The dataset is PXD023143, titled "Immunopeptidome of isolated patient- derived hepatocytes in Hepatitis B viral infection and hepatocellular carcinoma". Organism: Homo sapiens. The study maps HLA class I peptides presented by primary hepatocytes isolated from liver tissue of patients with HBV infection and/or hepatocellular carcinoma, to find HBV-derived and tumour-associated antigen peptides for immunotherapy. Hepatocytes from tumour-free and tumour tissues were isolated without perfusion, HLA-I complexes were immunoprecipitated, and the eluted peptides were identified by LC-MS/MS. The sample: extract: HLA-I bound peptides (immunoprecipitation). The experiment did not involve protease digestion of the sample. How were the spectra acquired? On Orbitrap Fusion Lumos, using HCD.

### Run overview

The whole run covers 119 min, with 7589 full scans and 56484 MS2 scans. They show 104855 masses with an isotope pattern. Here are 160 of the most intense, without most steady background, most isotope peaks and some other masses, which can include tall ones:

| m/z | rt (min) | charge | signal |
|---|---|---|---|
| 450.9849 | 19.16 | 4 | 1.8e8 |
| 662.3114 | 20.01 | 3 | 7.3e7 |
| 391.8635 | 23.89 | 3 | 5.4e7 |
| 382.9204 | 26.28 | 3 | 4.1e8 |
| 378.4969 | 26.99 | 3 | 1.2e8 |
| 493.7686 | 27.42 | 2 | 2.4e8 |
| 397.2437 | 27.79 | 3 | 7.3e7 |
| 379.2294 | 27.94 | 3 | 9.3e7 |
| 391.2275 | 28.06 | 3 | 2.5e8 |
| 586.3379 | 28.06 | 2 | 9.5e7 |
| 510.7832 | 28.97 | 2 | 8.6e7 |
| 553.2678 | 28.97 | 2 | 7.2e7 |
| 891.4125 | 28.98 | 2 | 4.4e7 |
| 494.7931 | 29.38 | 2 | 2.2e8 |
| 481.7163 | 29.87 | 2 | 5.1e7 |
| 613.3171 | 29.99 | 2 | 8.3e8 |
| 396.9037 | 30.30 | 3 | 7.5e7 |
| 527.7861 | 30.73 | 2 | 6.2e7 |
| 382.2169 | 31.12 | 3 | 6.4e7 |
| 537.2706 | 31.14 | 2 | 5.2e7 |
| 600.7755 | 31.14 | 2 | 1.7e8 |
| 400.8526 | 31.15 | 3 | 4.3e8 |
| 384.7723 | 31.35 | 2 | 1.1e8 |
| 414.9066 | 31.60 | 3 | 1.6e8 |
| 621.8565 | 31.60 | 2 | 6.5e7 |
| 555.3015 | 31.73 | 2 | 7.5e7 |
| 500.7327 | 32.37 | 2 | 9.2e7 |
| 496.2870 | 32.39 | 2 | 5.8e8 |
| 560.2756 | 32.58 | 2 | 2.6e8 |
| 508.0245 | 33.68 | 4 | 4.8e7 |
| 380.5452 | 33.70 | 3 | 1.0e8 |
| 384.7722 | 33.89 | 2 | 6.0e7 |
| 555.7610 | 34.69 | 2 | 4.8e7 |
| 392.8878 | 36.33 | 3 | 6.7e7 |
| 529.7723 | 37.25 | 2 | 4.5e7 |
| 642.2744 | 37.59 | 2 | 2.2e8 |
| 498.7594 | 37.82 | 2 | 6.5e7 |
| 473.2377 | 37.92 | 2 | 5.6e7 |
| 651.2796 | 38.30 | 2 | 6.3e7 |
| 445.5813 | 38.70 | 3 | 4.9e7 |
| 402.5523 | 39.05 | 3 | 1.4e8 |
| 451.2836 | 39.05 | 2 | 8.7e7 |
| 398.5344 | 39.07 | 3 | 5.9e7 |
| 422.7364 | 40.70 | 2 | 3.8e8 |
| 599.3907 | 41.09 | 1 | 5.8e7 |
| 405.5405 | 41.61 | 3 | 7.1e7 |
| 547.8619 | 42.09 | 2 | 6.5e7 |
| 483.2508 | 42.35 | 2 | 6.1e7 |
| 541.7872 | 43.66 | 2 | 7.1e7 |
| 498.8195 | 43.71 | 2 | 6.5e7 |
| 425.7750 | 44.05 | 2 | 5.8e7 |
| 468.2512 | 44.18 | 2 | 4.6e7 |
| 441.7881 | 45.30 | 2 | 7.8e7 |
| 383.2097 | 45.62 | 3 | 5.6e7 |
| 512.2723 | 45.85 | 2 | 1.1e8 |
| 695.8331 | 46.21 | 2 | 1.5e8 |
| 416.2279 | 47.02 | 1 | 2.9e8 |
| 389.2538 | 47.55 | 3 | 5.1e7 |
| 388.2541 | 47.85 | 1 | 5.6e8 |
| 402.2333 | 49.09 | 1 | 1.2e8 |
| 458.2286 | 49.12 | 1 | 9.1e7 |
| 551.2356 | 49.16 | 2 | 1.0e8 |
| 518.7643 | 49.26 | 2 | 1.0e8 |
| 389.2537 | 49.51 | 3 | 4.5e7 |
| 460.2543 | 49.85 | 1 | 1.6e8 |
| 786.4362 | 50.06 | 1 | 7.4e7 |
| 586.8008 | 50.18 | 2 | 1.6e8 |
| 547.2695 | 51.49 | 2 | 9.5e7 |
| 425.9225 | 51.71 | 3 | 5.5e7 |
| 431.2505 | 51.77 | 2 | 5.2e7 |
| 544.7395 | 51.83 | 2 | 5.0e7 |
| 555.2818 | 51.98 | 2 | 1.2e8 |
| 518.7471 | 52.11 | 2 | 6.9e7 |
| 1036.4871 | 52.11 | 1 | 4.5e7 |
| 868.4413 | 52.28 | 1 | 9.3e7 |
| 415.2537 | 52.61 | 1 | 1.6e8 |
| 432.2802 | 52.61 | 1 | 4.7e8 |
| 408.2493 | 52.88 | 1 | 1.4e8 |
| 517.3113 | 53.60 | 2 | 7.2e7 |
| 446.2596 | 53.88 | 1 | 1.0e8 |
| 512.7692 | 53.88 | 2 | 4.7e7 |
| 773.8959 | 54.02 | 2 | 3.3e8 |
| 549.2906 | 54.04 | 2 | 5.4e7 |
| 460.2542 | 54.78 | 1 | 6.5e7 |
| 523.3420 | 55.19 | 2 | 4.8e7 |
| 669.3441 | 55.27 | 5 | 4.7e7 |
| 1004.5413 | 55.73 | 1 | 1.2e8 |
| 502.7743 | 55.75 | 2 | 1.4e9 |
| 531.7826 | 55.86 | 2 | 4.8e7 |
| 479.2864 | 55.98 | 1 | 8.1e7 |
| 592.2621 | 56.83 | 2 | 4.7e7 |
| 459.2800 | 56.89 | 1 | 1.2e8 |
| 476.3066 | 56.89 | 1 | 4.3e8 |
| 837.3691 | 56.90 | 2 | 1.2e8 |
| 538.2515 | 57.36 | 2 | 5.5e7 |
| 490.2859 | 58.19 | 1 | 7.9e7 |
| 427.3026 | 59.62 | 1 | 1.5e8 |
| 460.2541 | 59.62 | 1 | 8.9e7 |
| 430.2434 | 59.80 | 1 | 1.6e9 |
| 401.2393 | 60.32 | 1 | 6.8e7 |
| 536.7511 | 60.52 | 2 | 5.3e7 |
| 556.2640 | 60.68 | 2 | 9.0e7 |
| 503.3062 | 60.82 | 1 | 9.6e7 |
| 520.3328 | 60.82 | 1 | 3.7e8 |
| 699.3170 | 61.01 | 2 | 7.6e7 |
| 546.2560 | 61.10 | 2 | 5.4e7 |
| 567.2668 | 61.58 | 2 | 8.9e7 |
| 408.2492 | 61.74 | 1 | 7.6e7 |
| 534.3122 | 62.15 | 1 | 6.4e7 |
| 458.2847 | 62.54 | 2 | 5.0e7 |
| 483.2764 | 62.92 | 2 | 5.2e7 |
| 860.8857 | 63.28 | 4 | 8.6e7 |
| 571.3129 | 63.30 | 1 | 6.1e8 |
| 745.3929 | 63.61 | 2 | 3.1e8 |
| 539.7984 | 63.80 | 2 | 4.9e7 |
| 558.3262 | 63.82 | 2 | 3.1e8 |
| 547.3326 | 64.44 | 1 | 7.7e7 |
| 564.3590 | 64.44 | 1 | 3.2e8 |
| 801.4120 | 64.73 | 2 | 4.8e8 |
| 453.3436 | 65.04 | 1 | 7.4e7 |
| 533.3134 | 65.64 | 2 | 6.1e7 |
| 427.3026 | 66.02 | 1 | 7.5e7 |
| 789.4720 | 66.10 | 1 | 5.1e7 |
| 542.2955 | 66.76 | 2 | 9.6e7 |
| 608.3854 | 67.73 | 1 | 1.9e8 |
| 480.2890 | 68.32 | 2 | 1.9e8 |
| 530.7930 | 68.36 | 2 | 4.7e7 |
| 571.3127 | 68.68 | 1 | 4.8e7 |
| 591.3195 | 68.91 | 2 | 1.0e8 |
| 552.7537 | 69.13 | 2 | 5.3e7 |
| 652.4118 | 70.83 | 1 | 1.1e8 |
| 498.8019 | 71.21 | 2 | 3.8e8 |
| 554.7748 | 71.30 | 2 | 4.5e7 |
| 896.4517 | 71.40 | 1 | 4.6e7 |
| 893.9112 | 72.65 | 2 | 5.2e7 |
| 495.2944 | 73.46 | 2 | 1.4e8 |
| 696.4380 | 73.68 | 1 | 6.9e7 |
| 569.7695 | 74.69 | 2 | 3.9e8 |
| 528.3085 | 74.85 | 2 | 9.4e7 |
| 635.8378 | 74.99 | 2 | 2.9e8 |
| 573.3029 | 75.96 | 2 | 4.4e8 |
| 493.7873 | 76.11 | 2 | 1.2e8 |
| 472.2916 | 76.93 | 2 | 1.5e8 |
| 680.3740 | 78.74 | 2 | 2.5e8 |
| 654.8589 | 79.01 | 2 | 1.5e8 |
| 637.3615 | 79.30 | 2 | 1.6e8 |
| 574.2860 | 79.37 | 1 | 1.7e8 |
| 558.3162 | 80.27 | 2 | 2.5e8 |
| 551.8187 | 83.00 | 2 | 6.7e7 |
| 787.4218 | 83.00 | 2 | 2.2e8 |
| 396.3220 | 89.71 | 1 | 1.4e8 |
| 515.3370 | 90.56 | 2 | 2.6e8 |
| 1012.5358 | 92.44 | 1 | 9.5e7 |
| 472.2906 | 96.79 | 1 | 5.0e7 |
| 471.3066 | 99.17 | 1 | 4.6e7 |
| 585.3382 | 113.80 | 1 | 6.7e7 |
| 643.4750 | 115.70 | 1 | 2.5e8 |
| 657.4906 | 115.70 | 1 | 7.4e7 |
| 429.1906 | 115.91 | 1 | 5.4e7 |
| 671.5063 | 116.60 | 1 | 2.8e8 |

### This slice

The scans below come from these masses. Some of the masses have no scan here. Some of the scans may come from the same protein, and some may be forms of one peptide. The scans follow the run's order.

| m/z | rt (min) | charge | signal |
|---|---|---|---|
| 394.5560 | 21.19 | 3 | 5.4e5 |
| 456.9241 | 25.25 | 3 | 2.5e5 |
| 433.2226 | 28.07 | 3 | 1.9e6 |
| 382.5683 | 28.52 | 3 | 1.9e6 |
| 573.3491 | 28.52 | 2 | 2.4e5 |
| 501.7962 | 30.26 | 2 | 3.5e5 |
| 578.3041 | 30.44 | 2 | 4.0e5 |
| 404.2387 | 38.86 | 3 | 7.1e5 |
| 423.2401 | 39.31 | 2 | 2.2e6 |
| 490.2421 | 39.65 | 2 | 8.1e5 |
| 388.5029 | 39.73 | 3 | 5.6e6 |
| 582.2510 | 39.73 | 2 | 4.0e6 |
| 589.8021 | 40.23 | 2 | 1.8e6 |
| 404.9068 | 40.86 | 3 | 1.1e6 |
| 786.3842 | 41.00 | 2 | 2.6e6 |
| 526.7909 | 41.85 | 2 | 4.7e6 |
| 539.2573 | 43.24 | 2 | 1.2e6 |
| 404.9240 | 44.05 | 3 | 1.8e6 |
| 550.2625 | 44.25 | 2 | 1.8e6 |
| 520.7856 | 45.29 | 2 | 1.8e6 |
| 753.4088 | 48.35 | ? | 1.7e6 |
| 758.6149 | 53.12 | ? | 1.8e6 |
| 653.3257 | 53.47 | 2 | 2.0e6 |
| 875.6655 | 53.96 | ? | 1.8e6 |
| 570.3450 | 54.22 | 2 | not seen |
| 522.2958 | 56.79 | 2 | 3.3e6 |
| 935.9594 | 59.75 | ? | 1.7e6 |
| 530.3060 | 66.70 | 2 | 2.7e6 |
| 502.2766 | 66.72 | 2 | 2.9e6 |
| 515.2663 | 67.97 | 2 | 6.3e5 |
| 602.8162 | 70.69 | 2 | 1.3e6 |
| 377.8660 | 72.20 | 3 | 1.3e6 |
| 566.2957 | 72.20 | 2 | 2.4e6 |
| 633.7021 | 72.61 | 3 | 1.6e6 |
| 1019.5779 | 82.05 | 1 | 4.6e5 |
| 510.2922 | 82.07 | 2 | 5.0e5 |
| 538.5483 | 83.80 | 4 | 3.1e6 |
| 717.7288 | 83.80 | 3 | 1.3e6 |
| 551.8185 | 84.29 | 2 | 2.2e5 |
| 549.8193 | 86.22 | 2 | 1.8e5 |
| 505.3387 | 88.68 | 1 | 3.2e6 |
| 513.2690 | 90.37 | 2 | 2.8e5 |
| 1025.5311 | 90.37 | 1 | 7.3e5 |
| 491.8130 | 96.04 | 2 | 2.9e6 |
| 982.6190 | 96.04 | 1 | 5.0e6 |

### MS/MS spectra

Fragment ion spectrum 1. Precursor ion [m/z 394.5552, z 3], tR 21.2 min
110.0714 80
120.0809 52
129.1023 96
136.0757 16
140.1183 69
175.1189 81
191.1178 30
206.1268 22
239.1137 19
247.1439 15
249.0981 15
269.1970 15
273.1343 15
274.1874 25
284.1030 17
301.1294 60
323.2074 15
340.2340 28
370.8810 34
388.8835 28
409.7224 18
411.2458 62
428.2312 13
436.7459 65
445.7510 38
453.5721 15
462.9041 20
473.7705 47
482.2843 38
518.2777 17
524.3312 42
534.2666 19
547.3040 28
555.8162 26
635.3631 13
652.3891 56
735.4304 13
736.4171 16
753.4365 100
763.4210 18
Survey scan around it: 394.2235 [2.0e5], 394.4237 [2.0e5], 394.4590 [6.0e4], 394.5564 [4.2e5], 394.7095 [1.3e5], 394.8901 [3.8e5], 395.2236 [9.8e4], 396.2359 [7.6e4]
Best candidate: KYHTQIHVR, probability 0.99
Peak annotations:
110.07: Imm-H
136.08: Imm-Y
175.12: y1
206.13: y3++
239.11: internal HT
273.13: internal YH-CO
274.19: y2
301.13: internal YH
388.88: precursor-NH3+++
411.25: y3
436.75: y7-H2O++
445.75: y7++
518.28: y8-H2O++
524.33: y4
635.36: y5-NH3
652.39: y5
735.43: y6-H2O
736.42: y6-NH3
753.44: y6

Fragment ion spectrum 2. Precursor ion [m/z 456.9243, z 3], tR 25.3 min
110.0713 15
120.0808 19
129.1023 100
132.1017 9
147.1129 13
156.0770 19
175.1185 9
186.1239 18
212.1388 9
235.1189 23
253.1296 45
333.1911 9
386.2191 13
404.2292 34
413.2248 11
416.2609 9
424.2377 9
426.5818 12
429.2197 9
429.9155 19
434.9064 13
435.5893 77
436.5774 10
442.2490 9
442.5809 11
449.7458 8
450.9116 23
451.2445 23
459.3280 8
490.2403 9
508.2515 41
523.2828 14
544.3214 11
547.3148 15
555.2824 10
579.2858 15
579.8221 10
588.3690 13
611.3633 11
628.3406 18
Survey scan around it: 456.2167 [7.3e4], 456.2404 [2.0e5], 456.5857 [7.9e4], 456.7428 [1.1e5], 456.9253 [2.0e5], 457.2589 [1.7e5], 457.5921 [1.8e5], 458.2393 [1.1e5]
Best candidate: M[Oxidation]KETFKEKAKL, probability 0.99
Peak annotations:
120.08: Imm-F
132.10: y1
212.14: b2-CH4SO
435.59: precursor-CH4SO+++
451.24: precursor-NH3+++
459.33: y4
547.31: y9++
555.28: b9++
588.37: y5
611.36: y10++

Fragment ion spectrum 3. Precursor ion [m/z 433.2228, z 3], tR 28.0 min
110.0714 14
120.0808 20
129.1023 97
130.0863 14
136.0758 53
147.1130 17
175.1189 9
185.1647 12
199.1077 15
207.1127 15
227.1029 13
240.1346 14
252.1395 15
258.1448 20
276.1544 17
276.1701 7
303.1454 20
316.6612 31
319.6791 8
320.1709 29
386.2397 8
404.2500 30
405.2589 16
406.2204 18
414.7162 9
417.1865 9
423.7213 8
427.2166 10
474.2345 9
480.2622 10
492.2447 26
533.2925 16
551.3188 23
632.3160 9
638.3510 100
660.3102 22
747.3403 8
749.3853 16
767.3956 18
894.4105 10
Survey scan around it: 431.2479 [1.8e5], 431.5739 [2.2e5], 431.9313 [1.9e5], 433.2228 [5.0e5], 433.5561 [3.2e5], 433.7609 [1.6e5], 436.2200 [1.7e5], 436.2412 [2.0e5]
Best candidate: YRNPESFKEK, probability 0.99
Peak annotations:
120.08: Imm-F
129.10: y1-H2O
130.09: y1-NH3
136.08: Imm-Y
147.11: y1
199.11: internal PE-CO
227.10: internal PE
258.14: y2-H2O
276.15: y2
276.17: internal FK
303.15: b2-NH3
319.68: y5++
320.17: b2
386.24: y3-H2O
404.25: y3
406.22: a3
417.19: b3-NH3
423.72: y7-H2O++
427.22: precursor-H2O+++
492.24: internal ESFK
551.32: y4
632.32: a5
638.35: y5
660.31: b5
747.34: b6
749.39: y6-H2O
767.40: y6
894.41: b7

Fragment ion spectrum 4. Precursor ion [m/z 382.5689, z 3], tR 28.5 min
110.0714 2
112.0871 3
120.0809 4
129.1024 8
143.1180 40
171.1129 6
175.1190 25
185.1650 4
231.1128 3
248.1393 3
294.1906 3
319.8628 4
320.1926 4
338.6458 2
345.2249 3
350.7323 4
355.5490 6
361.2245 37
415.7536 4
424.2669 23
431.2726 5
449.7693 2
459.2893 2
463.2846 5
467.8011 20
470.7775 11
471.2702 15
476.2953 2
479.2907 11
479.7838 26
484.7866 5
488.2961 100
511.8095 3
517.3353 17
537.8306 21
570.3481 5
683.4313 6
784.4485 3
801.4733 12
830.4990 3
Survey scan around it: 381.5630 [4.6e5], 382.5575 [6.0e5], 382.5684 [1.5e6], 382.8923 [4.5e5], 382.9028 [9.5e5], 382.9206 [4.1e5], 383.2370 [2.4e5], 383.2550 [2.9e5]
Best candidate: AVQFIRQKR, probability 0.99
Peak annotations:
112.09: Imm-R-NH3
120.08: Imm-F
143.12: a2
171.11: b2
175.12: y1
294.19: y4++
350.73: y5++
415.75: y6-NH3++
424.27: y6++
431.27: y3
479.78: y7-NH3++
488.30: y7++
537.83: y8++
570.35: y4-NH3
683.43: y5-NH3
830.50: y6-NH3

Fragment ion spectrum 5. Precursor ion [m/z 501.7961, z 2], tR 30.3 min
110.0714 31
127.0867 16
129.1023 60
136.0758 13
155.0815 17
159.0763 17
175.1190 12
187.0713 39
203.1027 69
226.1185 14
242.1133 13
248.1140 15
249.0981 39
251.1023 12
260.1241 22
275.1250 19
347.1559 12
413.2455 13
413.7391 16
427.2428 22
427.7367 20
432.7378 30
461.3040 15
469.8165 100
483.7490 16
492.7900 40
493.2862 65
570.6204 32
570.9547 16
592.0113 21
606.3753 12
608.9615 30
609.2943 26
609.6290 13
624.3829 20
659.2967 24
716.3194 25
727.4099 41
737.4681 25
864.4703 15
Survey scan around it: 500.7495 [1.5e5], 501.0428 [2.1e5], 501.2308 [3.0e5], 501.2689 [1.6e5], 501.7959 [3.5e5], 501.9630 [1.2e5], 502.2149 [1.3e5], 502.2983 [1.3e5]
Best candidate: QHLGKGHLL, probability 0.90
Peak annotations:
110.07: Imm-H
248.11: b2-H2O
249.10: b2-NH3
427.24: b8-H2O++
427.74: b8-NH3++
492.79: precursor-H2O++
493.29: precursor-NH3++
624.38: y6
737.47: y7

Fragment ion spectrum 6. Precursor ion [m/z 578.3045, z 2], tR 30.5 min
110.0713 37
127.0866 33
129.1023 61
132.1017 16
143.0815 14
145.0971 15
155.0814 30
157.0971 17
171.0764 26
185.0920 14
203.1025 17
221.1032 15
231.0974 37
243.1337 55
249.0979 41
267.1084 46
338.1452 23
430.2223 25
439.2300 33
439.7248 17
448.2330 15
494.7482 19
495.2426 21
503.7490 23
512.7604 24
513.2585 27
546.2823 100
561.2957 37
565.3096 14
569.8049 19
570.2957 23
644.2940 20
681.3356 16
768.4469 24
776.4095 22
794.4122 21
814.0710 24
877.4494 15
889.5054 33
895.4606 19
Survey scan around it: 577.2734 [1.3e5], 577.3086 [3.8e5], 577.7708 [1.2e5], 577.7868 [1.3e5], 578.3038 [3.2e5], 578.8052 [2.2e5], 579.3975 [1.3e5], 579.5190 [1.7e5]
Best candidate: EHAKVTQTEL, probability 0.99
Peak annotations:
110.07: Imm-H
132.10: y1
203.10: internal TE-CO
231.10: internal TE
243.13: y2-H2O
249.10: b2-H2O
267.11: b2
338.15: b3
439.23: b8-H2O++
439.72: b8-NH3++
448.23: b8++
503.75: b9-H2O++
512.76: b9++
513.26: b9++ iso1
565.31: b5
776.41: b7-H2O
794.41: b7
877.45: b8-H2O
889.51: y8
895.46: b8

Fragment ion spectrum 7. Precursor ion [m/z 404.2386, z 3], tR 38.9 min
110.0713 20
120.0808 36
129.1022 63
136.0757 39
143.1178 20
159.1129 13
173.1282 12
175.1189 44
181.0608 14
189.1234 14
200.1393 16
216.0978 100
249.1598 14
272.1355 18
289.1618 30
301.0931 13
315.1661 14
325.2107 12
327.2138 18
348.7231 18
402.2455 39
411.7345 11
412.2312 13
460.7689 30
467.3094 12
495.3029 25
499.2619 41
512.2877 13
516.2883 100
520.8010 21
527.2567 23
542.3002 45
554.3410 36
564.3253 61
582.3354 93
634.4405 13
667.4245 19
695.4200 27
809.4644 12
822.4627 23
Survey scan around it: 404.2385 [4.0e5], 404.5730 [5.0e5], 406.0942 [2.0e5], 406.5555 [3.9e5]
Best candidate: AVRPASLNLNR, probability 0.99
Peak annotations:
143.12: a2
175.12: y1
272.14: y2-NH3
289.16: y2
315.17: internal SLN
327.21: b3
402.25: y3
412.23: internal RPAS
467.31: a5
495.30: b5
499.26: y4-NH3
512.29: y9-NH3++
516.29: y4
520.80: y9++
554.34: a6
564.33: b6-H2O
582.34: b6
667.42: a7
695.42: b7
809.46: b8

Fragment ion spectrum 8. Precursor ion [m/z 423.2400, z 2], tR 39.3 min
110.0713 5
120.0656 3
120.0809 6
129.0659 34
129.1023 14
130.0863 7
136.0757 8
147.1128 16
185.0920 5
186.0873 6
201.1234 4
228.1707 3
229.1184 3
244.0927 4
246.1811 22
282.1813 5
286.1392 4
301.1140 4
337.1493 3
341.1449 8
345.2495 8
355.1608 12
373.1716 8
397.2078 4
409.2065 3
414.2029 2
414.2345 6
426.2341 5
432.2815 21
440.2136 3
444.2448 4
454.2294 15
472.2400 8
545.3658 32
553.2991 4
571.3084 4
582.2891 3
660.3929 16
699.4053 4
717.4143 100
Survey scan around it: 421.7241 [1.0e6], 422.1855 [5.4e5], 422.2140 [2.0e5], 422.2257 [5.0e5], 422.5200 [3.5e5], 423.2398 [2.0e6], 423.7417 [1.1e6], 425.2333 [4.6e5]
Best candidate: GAGDLSVVK, probability 0.99
Peak annotations:
129.07: b2
129.10: y1-H2O
130.09: y1-NH3
147.11: y1
186.09: b3
201.12: internal LS
228.17: y2-H2O
229.12: internal DL
244.09: internal AGD
246.18: y2
286.14: internal GDL
301.11: b4
345.25: y3
373.17: internal GDLS
414.20: b5
414.23: precursor-H2O++
432.28: y4
545.37: y5
582.29: b7-H2O
660.39: y6
699.41: y7-H2O
717.41: y7

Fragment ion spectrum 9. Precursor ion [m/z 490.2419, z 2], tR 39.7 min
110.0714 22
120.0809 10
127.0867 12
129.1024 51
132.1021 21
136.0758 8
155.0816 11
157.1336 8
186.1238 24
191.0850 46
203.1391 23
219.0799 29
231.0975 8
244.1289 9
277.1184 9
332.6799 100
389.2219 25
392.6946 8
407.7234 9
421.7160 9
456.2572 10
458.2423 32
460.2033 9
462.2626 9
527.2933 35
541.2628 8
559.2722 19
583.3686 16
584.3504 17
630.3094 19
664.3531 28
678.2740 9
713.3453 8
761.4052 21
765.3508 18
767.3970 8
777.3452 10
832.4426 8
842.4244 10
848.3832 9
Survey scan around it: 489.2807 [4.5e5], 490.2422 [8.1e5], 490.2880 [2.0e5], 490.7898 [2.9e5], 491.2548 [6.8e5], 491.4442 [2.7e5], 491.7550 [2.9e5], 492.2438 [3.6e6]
Best candidate: M[Oxidation]ASEDKVAL, probability 0.99
Peak annotations:
132.10: y1
155.08: b2-CH4SO
191.09: a2
203.14: y2
219.08: b2
407.72: y8-H2O++
458.24: precursor-CH4SO++
460.20: internal SEDK
678.27: b6
713.35: b7-CH4SO
761.41: y7
777.35: b7
832.44: y8
848.38: b8

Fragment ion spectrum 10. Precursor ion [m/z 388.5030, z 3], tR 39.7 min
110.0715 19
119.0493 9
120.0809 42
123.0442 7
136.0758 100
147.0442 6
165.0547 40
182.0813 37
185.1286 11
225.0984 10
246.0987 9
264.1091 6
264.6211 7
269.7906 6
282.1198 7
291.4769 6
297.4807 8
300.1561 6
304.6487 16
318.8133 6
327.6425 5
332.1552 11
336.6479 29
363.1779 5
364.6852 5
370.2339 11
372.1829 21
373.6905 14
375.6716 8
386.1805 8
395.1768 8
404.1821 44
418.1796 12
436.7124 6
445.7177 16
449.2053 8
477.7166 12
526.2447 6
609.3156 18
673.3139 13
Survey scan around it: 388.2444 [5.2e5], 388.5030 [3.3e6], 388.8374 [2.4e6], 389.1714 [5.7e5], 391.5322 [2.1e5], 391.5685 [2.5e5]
Best candidate: GSHSM[Oxidation]RYFY, probability 0.99
Peak annotations:
110.07: Imm-H
120.08: Imm-F
136.08: Imm-Y
182.08: y1
225.10: internal SH
264.11: b3-H2O
282.12: b3
327.64: b6-H2O++
336.65: b6++
418.18: b7++

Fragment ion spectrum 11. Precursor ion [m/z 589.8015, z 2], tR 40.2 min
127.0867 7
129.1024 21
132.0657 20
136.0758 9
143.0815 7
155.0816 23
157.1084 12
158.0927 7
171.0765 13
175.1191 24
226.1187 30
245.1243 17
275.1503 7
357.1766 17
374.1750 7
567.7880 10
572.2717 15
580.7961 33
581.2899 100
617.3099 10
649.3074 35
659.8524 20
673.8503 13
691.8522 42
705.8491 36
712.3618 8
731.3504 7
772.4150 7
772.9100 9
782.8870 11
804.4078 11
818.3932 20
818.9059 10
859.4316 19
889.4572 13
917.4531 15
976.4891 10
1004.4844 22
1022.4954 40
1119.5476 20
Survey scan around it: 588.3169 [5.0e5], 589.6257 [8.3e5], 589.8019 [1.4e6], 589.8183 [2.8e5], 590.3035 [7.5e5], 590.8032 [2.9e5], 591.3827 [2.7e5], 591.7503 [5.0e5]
Best candidate: RYFYTSVSR, probability 0.99
Peak annotations:
136.08: Imm-Y
157.11: y1-H2O
158.09: y1-NH3
175.12: y1
245.12: y2-NH3
275.15: y5++
357.18: b5-H2O++
580.80: precursor-H2O++
581.29: precursor-NH3++
712.36: y6
731.35: b5
859.43: y7
889.46: a7
917.45: b7
976.49: a8
1004.48: b8
1022.50: y8

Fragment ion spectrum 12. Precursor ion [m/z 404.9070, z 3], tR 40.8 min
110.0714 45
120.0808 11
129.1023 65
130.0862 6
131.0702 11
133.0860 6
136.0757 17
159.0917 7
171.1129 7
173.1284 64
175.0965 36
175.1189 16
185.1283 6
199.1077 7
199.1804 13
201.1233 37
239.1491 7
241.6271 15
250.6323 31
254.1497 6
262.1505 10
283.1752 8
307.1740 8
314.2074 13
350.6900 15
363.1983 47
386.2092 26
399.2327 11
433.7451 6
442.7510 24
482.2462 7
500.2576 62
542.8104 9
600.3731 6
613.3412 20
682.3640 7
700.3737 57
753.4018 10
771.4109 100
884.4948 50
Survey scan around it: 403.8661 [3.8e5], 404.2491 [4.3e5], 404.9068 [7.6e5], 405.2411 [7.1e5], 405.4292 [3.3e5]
Best candidate: KSLLASLHTSR, probability 0.99
Peak annotations:
110.07: Imm-H
173.13: internal SL-CO
175.12: y1
185.13: internal LA
199.11: b2-NH3
201.12: internal SL
241.63: y4-H2O++
250.63: y4++
262.15: y2
307.17: y5++
314.21: internal SLL
350.69: y6++
363.20: y3
386.21: y7++
399.23: precursor-NH3+++
433.75: y8-H2O++
442.75: y8++
482.25: y4-H2O
500.26: y4
542.81: y10++
600.37: b6
613.34: y5
682.36: y6-H2O
700.37: y6
753.40: y7-H2O
771.41: y7
884.49: y8

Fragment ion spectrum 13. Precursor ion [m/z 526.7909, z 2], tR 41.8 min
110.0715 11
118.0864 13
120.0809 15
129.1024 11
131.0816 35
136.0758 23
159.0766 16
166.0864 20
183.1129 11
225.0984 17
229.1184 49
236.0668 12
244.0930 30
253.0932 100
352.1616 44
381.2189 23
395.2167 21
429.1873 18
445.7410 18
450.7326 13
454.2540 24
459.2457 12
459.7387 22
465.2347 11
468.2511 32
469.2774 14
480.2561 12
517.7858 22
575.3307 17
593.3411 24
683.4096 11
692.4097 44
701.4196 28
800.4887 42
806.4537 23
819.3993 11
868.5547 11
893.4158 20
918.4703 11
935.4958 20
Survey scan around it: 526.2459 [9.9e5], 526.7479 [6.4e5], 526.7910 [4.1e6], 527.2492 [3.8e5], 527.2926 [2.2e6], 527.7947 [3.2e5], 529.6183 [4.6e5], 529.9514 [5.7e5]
Best candidate: DHVKLVNEV, probability 0.99
Peak annotations:
110.07: Imm-H
118.09: y1
225.10: a2
229.12: y2-H2O
244.09: internal NE
253.09: b2
352.16: b3
395.22: b7-NH3++
459.25: b8-H2O++
459.74: b8-NH3++
468.25: b8++
469.28: y8++
480.26: b4
517.79: precursor-H2O++
575.33: b5-H2O
593.34: b5
683.41: y6-H2O
692.41: b6
701.42: y6
800.49: y7
806.45: b7
918.47: b8-NH3
935.50: b8

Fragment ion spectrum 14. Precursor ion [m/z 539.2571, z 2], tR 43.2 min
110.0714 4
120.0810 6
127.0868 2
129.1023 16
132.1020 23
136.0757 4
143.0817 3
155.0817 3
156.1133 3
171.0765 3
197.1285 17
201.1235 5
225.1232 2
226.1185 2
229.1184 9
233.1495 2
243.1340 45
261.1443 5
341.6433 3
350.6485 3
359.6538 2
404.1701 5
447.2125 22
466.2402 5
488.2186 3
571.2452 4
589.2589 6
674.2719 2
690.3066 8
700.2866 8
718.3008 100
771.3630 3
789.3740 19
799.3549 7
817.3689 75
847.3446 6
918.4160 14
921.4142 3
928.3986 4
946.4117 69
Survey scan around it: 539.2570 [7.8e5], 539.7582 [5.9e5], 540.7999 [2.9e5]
Best candidate: ERDSTEVEI, probability 0.99
Peak annotations:
132.10: y1
201.12: internal EV-CO
229.12: internal EV
243.13: y2-H2O
261.14: y2
350.65: b6-H2O++
359.65: b6++
571.25: b5-H2O
589.26: b5
690.31: a6
700.29: b6-H2O
718.30: b6
789.37: a7
799.35: b7-H2O
817.37: b7
918.42: a8
928.40: b8-H2O
946.41: b8

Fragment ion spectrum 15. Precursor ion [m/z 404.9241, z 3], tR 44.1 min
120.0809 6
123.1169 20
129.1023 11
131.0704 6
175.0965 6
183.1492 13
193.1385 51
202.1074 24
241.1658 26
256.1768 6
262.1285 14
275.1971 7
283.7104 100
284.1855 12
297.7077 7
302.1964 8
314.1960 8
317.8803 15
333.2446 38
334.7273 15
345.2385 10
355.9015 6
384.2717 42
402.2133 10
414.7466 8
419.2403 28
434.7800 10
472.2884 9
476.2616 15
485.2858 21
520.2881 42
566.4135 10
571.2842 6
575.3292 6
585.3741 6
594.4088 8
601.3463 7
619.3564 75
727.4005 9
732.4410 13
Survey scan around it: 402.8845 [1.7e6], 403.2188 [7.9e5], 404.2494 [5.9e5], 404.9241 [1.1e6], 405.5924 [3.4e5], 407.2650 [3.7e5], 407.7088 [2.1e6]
Best candidate: RVKPIVTPRF, probability 0.99
Peak annotations:
120.08: b2-NH3++
241.17: b4++
256.18: b2
297.71: b5++
384.27: b3
402.21: y3-NH3
419.24: y3
520.29: y4
566.41: a5
594.41: b5
601.35: y5-H2O
619.36: y5
732.44: y6

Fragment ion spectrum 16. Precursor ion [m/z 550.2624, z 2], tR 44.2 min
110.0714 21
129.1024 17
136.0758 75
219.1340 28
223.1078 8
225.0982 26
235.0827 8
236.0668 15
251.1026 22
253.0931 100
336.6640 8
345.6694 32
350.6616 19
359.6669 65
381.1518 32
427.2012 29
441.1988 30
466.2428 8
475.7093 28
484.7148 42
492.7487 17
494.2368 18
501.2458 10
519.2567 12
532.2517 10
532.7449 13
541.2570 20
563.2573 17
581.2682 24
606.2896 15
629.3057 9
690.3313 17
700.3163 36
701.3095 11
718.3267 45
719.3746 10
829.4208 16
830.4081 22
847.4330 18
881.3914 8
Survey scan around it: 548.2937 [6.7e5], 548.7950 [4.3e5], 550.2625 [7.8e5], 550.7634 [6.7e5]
Best candidate: DHQLSHYSL, probability 0.99
Peak annotations:
110.07: Imm-H
136.08: Imm-Y
219.13: y2
223.11: internal YS-CO
225.10: a2
235.08: b2-H2O
251.10: internal YS
253.09: b2
350.66: b6-H2O++
359.67: b6++
381.15: b3
441.20: b7++
466.24: a4
475.71: b8-H2O++
484.71: b8++
492.75: y8++
494.24: b4
501.25: y4-H2O
519.26: y4
541.26: precursor-H2O++
563.26: b5-H2O
581.27: b5
606.29: y5
690.33: a6
700.32: b6-H2O
718.33: b6
719.37: y6
829.42: y7-H2O
830.41: y7-NH3
847.43: y7
881.39: b7

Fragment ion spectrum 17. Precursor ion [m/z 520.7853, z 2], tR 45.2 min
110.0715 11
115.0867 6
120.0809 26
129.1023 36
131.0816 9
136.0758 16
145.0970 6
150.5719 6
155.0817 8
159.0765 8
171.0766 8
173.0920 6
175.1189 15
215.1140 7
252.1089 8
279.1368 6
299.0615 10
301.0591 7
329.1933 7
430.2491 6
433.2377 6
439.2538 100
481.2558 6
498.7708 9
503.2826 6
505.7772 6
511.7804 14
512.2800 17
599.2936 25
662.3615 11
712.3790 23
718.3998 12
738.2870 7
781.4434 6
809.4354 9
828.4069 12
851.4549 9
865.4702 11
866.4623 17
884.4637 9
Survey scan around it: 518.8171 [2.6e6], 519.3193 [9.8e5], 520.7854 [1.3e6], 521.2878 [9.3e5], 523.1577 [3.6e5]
Best candidate: ATRLGYFGR, probability 0.99
Peak annotations:
120.08: Imm-F
136.08: Imm-Y
145.10: a2
155.08: b2-H2O
173.09: b2
175.12: y1
215.11: y2-NH3
329.19: b3
511.78: precursor-H2O++
512.28: precursor-H2O++ iso1
599.29: y5
662.36: b6
712.38: y6
809.44: b7
851.45: y7-NH3

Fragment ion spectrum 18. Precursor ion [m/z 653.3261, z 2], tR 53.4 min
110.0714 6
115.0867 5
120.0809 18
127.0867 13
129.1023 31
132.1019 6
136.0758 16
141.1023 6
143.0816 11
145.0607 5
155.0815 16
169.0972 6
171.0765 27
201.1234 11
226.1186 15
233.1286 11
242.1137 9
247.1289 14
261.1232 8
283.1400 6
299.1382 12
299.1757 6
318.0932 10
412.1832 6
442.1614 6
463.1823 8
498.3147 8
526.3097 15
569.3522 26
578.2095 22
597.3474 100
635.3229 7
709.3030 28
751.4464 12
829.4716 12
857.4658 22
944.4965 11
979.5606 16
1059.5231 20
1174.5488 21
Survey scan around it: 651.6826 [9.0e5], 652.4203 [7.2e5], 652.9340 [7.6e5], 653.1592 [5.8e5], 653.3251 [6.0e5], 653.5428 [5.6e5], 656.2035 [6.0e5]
Best candidate: RQQLAPYSDDL, probability 0.99
Peak annotations:
132.10: y1
136.08: Imm-Y
141.10: internal AP-CO
169.10: internal AP
233.13: internal PY-CO
247.13: y2
261.12: internal PY
299.18: b5++
318.09: internal SDD
463.18: internal PYSD
498.31: a4
526.31: b4
569.35: a5
578.21: internal PYSDD
597.35: b5
709.30: y6
829.47: a7
857.47: b7
944.50: b8
1059.52: b9
1174.55: b10

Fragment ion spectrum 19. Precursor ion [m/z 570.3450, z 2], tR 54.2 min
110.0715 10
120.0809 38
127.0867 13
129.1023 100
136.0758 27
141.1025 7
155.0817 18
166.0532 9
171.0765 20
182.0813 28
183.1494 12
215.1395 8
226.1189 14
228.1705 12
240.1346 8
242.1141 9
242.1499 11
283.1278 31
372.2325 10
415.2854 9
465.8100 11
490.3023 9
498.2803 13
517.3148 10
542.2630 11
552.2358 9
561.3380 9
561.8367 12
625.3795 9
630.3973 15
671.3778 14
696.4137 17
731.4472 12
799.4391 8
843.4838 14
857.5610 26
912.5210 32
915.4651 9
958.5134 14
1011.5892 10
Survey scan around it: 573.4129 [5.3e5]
Best candidate: KVLQKFLTY, probability 0.99
Peak annotations:
120.08: Imm-F
136.08: Imm-Y
182.08: y1
228.17: b2
283.13: y2
490.30: internal KFLT
517.31: internal LQKF
561.34: precursor-H2O++
561.84: precursor-NH3++
671.38: y5
799.44: y6
857.56: b7
912.52: y7
1011.59: y8

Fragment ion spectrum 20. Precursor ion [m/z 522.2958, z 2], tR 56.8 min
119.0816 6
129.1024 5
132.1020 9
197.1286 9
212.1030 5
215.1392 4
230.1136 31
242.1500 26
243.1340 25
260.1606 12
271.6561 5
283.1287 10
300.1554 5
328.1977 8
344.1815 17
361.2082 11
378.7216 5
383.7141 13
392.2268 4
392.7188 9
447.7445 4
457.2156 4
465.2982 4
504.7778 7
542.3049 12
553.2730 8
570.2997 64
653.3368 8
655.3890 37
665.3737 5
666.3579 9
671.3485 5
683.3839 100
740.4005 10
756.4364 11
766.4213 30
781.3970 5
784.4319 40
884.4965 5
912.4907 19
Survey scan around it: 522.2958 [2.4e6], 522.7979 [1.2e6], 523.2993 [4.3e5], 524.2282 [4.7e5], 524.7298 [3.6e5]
Best candidate: QRDGIITQL, probability 0.99
Peak annotations:
132.10: y1
197.13: internal IT-H2O
212.10: internal TQ-H2O
215.14: internal IT
230.11: internal TQ
242.15: y2-H2O
243.13: y2-NH3
260.16: y2
344.18: y3-NH3
361.21: y3
383.71: b7-H2O++
392.72: b7++
447.74: b8-H2O++
457.22: b4
542.30: a5
553.27: b5-NH3
570.30: b5
655.39: a6
665.37: b6-H2O
666.36: b6-NH3
683.38: b6
756.44: a7
766.42: b7-H2O
784.43: b7
884.50: a8
912.49: b8

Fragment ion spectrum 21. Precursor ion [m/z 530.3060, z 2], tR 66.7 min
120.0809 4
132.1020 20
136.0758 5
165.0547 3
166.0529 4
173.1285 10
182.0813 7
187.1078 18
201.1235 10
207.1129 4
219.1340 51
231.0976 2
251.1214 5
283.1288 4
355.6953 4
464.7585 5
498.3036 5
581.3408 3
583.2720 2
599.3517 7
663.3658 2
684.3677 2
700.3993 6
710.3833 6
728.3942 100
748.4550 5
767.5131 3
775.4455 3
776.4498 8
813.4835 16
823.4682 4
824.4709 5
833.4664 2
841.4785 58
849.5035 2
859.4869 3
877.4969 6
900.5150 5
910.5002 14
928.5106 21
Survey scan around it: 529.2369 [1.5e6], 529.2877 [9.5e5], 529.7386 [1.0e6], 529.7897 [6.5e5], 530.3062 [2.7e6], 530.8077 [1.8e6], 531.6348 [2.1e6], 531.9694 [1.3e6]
Best candidate: ERVLTEISL, probability 0.98
Peak annotations:
132.10: y1
201.12: y2-H2O
219.13: y2
231.10: internal TE
355.70: b6-H2O++
464.76: b8++
498.30: b4
581.34: b5-H2O
599.35: b5
700.40: a6
710.38: b6-H2O
728.39: b6
813.48: a7
823.47: b7-H2O
841.48: b7
900.52: a8
910.50: b8-H2O
928.51: b8

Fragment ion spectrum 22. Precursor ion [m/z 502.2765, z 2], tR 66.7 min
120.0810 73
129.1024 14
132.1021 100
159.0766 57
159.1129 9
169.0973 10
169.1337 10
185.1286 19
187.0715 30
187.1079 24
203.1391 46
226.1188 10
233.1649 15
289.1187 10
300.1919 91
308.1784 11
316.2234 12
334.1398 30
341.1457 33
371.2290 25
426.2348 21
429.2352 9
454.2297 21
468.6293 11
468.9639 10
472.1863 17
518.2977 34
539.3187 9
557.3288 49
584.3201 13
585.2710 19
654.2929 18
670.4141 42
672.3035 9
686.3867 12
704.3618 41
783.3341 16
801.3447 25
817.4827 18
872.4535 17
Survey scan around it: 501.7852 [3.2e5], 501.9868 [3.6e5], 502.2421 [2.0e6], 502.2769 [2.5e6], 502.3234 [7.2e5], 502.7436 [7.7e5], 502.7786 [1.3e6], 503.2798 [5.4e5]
Best candidate: DAFLKEPAL, probability 0.99
Peak annotations:
120.08: Imm-F
132.10: y1
159.08: a2
169.10: internal PA
185.13: y2-H2O
187.07: b2
203.14: y2
300.19: y3
334.14: b3
371.23: internal LKE
426.23: internal KEPA
429.24: y4
518.30: internal FLKE
539.32: y5-H2O
557.33: y5
670.41: y6
704.36: b6
817.48: y7
872.45: b8

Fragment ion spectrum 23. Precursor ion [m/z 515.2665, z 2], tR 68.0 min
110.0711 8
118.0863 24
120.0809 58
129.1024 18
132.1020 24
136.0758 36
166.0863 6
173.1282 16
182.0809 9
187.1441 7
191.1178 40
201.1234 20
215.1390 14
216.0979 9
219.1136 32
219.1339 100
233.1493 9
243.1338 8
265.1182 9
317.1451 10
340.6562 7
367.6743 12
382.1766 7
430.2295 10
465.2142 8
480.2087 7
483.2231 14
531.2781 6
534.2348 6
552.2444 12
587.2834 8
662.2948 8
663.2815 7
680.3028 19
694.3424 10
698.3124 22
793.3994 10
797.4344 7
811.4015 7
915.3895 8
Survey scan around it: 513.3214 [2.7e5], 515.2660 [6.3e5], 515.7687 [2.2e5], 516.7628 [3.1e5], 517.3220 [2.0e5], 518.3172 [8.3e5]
Best candidate: FAYTSQITV, probability 0.99
Peak annotations:
118.09: y1
120.08: Imm-F
136.08: Imm-Y
187.14: internal IT-CO
191.12: a2
201.12: y2-H2O
215.14: internal IT
216.10: internal SQ
219.11: b2
219.13: y2
265.12: internal YT
317.15: internal TSQ
382.18: b3
430.23: internal TSQI
465.21: b4-H2O
480.21: internal YTSQ
483.22: b4
552.24: b5-H2O
680.30: b6-H2O
698.31: b6
793.40: b7-H2O
811.40: b7

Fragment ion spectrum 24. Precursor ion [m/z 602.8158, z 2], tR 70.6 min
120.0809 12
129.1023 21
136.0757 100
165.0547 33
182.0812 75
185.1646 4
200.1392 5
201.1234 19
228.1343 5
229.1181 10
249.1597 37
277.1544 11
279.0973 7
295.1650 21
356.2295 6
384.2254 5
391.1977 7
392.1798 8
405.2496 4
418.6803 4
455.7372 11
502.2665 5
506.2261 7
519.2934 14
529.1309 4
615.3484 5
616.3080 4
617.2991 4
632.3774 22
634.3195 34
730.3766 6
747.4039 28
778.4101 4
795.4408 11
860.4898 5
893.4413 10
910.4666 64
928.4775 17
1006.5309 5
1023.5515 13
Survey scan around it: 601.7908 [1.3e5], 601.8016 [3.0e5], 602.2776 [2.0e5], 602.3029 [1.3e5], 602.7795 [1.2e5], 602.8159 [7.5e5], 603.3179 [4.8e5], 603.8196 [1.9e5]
Best candidate: YLKNLYDLY, probability 0.99
Peak annotations:
136.08: Imm-Y
182.08: y1
200.14: internal NL-CO
201.12: internal DL-CO
228.13: internal NL
229.12: internal DL
249.16: a2
277.15: b2
279.10: internal YD
295.17: y2
356.23: internal LKN
391.20: internal NLY
392.18: y3-H2O
405.25: b3
455.74: b7++
502.27: b4-NH3
506.23: internal NLYD
519.29: b4
615.35: b5-NH3
632.38: b5
778.41: b6-NH3
795.44: b6
893.44: b7-NH3
910.47: b7
928.48: y7
1006.53: b8-NH3
1023.55: b8

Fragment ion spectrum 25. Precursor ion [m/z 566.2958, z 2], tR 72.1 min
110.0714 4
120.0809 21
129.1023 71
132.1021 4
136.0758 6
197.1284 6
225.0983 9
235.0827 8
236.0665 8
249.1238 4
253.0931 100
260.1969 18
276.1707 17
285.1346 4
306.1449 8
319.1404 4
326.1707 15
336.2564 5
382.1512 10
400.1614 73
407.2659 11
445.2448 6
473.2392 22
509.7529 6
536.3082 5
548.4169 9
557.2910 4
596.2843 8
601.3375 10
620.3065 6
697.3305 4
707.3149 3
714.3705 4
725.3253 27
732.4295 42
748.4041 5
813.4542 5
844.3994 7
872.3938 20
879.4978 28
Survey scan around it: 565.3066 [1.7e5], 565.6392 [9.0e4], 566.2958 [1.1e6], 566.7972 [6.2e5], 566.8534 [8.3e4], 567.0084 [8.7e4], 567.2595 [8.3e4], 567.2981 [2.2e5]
Best candidate: DHFPVEFKL, probability 0.99
Peak annotations:
110.07: Imm-H
120.08: Imm-F
132.10: y1
197.13: internal PV
225.10: a2
235.08: b2-H2O
253.09: b2
260.20: y2
276.17: internal FK
285.13: internal HF
326.17: internal PVE
382.15: b3-H2O
400.16: b3
407.27: y3
473.24: internal FPVE
536.31: y4
557.29: precursor-H2O++
596.28: b5
601.34: internal PVEFK
697.33: a6
707.31: b6-H2O
725.33: b6
732.43: y6
844.40: a7
872.39: b7
879.50: y7

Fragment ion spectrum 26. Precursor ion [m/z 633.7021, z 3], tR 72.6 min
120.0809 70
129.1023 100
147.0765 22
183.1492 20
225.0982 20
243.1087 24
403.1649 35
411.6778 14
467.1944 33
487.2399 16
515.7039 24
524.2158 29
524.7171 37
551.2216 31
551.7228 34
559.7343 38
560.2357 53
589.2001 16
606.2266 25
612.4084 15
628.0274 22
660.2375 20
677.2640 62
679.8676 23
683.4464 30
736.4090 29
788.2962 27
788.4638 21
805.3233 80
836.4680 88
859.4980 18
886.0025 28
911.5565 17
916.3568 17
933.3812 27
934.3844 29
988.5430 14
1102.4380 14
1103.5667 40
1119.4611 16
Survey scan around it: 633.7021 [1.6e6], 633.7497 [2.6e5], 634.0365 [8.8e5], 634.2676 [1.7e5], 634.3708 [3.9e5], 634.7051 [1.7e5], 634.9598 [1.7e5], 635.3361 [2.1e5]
Best candidate: KVSILAAIDEASKKLNAQ, probability 0.99
Peak annotations:
147.08: y1
612.41: b6
628.03: precursor-NH3+++
679.87: y13++
683.45: b7
736.41: y14++
788.46: y7
836.47: y16++
859.50: y8
886.00: y17++
911.56: b9
988.54: y9
1103.57: y10

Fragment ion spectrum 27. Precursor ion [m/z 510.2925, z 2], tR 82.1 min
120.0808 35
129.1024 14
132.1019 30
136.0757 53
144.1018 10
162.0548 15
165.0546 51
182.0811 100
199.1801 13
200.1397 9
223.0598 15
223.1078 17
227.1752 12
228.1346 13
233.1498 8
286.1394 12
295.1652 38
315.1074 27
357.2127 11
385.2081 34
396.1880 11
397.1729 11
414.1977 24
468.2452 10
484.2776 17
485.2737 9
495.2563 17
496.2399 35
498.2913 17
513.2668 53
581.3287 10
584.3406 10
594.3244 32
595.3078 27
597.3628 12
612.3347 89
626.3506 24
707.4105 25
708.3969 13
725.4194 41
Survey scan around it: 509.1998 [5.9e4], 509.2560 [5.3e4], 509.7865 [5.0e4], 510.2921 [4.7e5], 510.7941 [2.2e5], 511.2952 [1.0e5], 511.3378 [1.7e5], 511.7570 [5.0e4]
Best candidate: QVADVVLIY, probability 0.98
Peak annotations:
136.08: Imm-Y
182.08: y1
199.18: internal LI-CO
200.14: a2
227.18: internal LI
228.13: b2
286.14: internal VAD
295.17: y2
385.21: internal VADV
396.19: b4-H2O
397.17: b4-NH3
414.20: b4
485.27: a5
495.26: b5-H2O
496.24: b5-NH3
513.27: b5
584.34: a6
594.32: b6-H2O
595.31: b6-NH3
612.33: b6
707.41: b7-H2O
708.40: b7-NH3
725.42: b7

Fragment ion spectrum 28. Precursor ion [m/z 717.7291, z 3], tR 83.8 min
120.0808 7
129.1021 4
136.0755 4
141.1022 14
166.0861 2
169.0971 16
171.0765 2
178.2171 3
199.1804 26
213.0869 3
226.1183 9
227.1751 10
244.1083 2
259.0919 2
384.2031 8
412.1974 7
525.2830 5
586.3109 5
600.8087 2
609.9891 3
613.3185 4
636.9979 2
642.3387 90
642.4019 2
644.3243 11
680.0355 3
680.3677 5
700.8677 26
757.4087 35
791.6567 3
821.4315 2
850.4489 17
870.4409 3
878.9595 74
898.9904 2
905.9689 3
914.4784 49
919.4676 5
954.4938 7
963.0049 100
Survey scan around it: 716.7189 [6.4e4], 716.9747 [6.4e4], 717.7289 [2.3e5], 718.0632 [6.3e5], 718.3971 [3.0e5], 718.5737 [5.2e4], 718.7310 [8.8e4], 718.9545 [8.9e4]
Best candidate: LLPAGWILSHLETYRRPE, probability 0.99
Peak annotations:
136.08: Imm-Y
141.10: internal PA-CO
169.10: internal PA
199.18: a2
226.12: internal PAG
227.18: b2
244.11: internal GW
412.20: internal PAGW
525.28: internal PAGWI
600.81: y9++
609.99: y15+++
642.34: y16+++
644.32: y10++
680.04: y17+++
680.37: y17+++ iso1
700.87: y11++
757.41: y12++
821.43: y6
850.45: y13++
870.44: y14-NH3++
878.96: y14++
905.97: y15-NH3++
914.48: y15++
954.49: y16-NH3++
963.00: y16++

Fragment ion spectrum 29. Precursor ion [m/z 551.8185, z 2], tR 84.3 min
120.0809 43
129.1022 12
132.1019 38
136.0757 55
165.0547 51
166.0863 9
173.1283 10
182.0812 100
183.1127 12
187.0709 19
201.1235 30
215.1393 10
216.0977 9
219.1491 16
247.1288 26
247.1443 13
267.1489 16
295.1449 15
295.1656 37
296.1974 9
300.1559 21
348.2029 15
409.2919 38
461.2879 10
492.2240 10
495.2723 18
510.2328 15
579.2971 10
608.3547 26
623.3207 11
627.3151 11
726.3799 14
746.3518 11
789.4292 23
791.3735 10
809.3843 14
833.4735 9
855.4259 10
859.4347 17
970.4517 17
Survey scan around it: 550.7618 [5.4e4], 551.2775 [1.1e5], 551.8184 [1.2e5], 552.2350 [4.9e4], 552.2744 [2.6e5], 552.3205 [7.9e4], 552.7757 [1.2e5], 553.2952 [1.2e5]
Best candidate: VTIPIHFIY, probability 0.99
Peak annotations:
120.08: Imm-F
136.08: Imm-Y
173.13: a2
182.08: y1
183.11: b2-H2O
201.12: b2
215.14: internal TI
295.17: y2
296.20: b3-H2O
348.20: internal PIH
461.29: internal IPIH
495.27: internal PIHF
579.30: y4
608.35: internal PIHFI
789.43: y6

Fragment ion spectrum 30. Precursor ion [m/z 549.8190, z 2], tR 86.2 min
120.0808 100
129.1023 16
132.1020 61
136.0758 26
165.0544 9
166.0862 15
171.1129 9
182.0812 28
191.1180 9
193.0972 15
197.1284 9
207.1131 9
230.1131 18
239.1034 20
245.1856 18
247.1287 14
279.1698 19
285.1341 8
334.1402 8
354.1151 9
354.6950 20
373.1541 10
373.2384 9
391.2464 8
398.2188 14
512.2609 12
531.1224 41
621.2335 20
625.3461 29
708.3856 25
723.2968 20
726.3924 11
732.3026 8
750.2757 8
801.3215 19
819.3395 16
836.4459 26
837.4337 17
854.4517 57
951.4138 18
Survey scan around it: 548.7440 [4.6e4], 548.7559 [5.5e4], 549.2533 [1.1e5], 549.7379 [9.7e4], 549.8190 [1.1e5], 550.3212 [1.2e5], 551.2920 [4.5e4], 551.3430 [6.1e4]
Best candidate: FHLNLTQIL, probability 0.99
Peak annotations:
120.08: Imm-F
132.10: y1
230.11: internal TQ
245.19: y2
285.13: b2
354.70: b6-H2O++
398.22: b3
512.26: b4
625.35: b5
708.39: b6-H2O
726.39: b6
836.45: b7-H2O
854.45: b7

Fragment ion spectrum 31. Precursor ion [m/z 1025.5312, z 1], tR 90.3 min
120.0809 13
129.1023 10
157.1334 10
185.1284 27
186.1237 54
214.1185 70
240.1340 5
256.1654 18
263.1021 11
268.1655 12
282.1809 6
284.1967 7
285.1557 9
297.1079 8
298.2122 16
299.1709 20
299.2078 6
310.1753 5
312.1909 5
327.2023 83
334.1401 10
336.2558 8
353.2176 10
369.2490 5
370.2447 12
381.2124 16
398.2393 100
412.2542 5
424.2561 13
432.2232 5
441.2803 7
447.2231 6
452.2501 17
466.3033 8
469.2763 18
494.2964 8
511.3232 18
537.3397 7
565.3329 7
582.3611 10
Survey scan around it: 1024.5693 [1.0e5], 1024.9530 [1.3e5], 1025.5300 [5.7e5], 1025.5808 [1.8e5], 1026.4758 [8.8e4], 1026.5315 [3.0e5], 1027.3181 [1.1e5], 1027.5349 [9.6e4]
Best candidate: NVIALAFDY, probability 0.99
Peak annotations:
120.08: Imm-F
157.13: internal IA-CO
185.13: internal IA
186.12: a2
214.12: b2
256.17: internal ALA
263.10: internal FD
284.20: internal VIA
297.11: y2
298.21: internal IAL
299.21: a3
327.20: b3
334.14: internal AFD
369.25: internal IALA
370.24: a4
381.21: b4-NH3
398.24: b4
447.22: internal LAFD
494.30: b5-NH3
511.32: b5
565.33: b6-NH3
582.36: b6

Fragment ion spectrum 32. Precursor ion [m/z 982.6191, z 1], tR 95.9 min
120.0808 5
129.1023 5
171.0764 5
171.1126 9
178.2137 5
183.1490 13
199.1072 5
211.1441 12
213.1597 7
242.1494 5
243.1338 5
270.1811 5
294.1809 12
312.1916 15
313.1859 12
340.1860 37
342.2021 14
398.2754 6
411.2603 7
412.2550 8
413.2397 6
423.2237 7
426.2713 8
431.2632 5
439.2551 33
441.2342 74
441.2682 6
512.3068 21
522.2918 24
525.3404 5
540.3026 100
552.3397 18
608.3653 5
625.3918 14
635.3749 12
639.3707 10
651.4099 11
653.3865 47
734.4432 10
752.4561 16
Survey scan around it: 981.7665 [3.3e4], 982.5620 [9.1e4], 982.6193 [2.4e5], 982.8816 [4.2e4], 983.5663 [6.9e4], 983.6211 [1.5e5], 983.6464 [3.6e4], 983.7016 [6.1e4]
Best candidate: TPIEVIVVL, probability 0.99
Peak annotations:
171.11: a2
183.15: internal PI-CO
199.11: b2
211.14: internal PI
213.16: y2-H2O
243.13: internal IE
312.19: b3
340.19: internal PIE
342.20: internal IEV
413.24: a4
423.22: b4-H2O
439.26: internal PIEV
441.23: b4
441.27: internal EVIV
512.31: a5
522.29: b5-H2O
540.30: b5
552.34: internal PIEVI
625.39: a6
635.37: b6-H2O
651.41: internal PIEVIV
653.39: b6
734.44: b7-H2O
752.46: b7

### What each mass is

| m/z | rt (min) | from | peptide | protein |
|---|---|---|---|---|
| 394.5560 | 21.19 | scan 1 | KYHTQIHVR | WDR44 |
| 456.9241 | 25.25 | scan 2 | M[Oxidation]KETFKEKAKL | PECR |
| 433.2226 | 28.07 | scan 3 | YRNPESFKEK | HIGD2A |
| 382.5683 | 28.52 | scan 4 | AVQFIRQKR | PTP4A1 (or a close relative) |
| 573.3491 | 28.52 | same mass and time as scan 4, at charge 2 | AVQFIRQKR | PTP4A1 (or a close relative) |
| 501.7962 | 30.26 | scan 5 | QHLGKGHLL | TAPBP |
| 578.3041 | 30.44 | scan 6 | EHAKVTQTEL | AKAP9 |
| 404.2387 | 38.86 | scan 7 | AVRPASLNLNR | DOCK7 |
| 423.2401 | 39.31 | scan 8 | GAGDLSVVK | PECR |
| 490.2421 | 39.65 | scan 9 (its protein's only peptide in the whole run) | M[Oxidation]ASEDKVAL | FGD5 (rests on one peptide) |
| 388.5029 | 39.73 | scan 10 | GSHSM[Oxidation]RYFY | HLA-B |
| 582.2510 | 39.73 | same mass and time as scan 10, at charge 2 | GSHSM[Oxidation]RYFY | HLA-B |
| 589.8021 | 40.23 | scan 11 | RYFYTSVSR | HLA-B |
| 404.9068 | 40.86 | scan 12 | KSLLASLHTSR | UBR4 |
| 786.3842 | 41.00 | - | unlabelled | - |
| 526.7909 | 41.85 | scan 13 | DHVKLVNEV | ALB |
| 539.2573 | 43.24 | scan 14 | ERDSTEVEI | DOCK7 |
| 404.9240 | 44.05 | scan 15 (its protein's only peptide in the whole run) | RVKPIVTPRF | GDA (rests on one peptide) |
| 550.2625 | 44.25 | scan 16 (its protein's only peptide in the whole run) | DHQLSHYSL | GGT5 (rests on one peptide) |
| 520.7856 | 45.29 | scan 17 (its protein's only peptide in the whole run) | ATRLGYFGR | REPS1 (rests on one peptide) |
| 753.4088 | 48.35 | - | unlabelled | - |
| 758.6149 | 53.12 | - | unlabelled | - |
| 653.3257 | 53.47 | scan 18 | RQQLAPYSDDL | APOA1 of Bos taurus, a contaminant |
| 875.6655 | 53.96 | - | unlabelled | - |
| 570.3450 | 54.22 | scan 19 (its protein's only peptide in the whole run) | KVLQKFLTY | RMND5B (rests on one peptide) |
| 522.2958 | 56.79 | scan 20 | QRDGIITQL | AKAP9 |
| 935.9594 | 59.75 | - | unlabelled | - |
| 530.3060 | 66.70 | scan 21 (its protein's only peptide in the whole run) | ERVLTEISL | DYM (rests on one peptide) |
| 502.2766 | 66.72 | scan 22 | DAFLKEPAL | PSME1 |
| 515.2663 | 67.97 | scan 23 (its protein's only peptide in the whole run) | FAYTSQITV | KLHL20 (rests on one peptide) |
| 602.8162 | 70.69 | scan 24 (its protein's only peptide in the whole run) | YLKNLYDLY | EXOC5 (rests on one peptide) |
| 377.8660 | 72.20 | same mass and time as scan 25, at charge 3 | DHFPVEFKL | DNASE1L3 |
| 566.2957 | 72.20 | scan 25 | DHFPVEFKL | DNASE1L3 |
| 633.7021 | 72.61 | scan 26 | KVSILAAIDEASKKLNAQ | APOA1 of Bos taurus, a contaminant |
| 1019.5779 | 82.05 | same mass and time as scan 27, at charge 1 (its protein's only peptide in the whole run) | QVADVVLIY | ARHGEF26 (rests on one peptide) |
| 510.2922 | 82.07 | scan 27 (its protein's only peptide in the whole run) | QVADVVLIY | ARHGEF26 (rests on one peptide) |
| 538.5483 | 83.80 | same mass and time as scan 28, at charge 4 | LLPAGWILSHLETYRRPE | COX8A |
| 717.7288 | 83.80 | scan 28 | LLPAGWILSHLETYRRPE | COX8A |
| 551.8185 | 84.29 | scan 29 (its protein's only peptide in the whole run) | VTIPIHFIY | MEST (rests on one peptide) |
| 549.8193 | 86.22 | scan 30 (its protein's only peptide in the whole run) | FHLNLTQIL | CFAP251 (rests on one peptide) |
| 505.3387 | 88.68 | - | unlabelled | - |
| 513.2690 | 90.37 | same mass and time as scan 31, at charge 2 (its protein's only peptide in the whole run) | NVIALAFDY | LRP1 (or a close relative) (rests on one peptide) |
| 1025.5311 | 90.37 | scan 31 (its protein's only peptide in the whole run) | NVIALAFDY | LRP1 (or a close relative) (rests on one peptide) |
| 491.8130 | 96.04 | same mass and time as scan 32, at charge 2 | TPIEVIVVL | PDK4 |
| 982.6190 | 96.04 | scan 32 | TPIEVIVVL | PDK4 |

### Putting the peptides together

- Scans 2 and 8: 2 peptides of Peroxisomal trans-2-enoyl-CoA reductase (PECR, Q9BY49). These scans cover residues 283-291 and 293-303 of its 303 residues.
- Scans 6 and 20: 2 peptides of A-kinase anchor protein 9 (AKAP9, Q99996). These scans cover residues 202-210 and 1869-1878 of its 3907 residues.
- Scans 7 and 14: 2 peptides of Dedicator of cytokinesis protein 7 (DOCK7, Q96N67). These scans cover residues 416-424 and 883-893 of its 2140 residues.
- Scans 10 and 11: 2 peptides of HLA class I histocompatibility antigen, B alpha chain (HLA-B, P01889). These scans cover residues 25-38 of its 362 residues.
- Scans 18 and 26: 2 peptides of Apolipoprotein A-I (APOA1, P15497, Bos taurus), a common contaminant. These scans cover residues 183-193 and 248-265 of its 265 residues.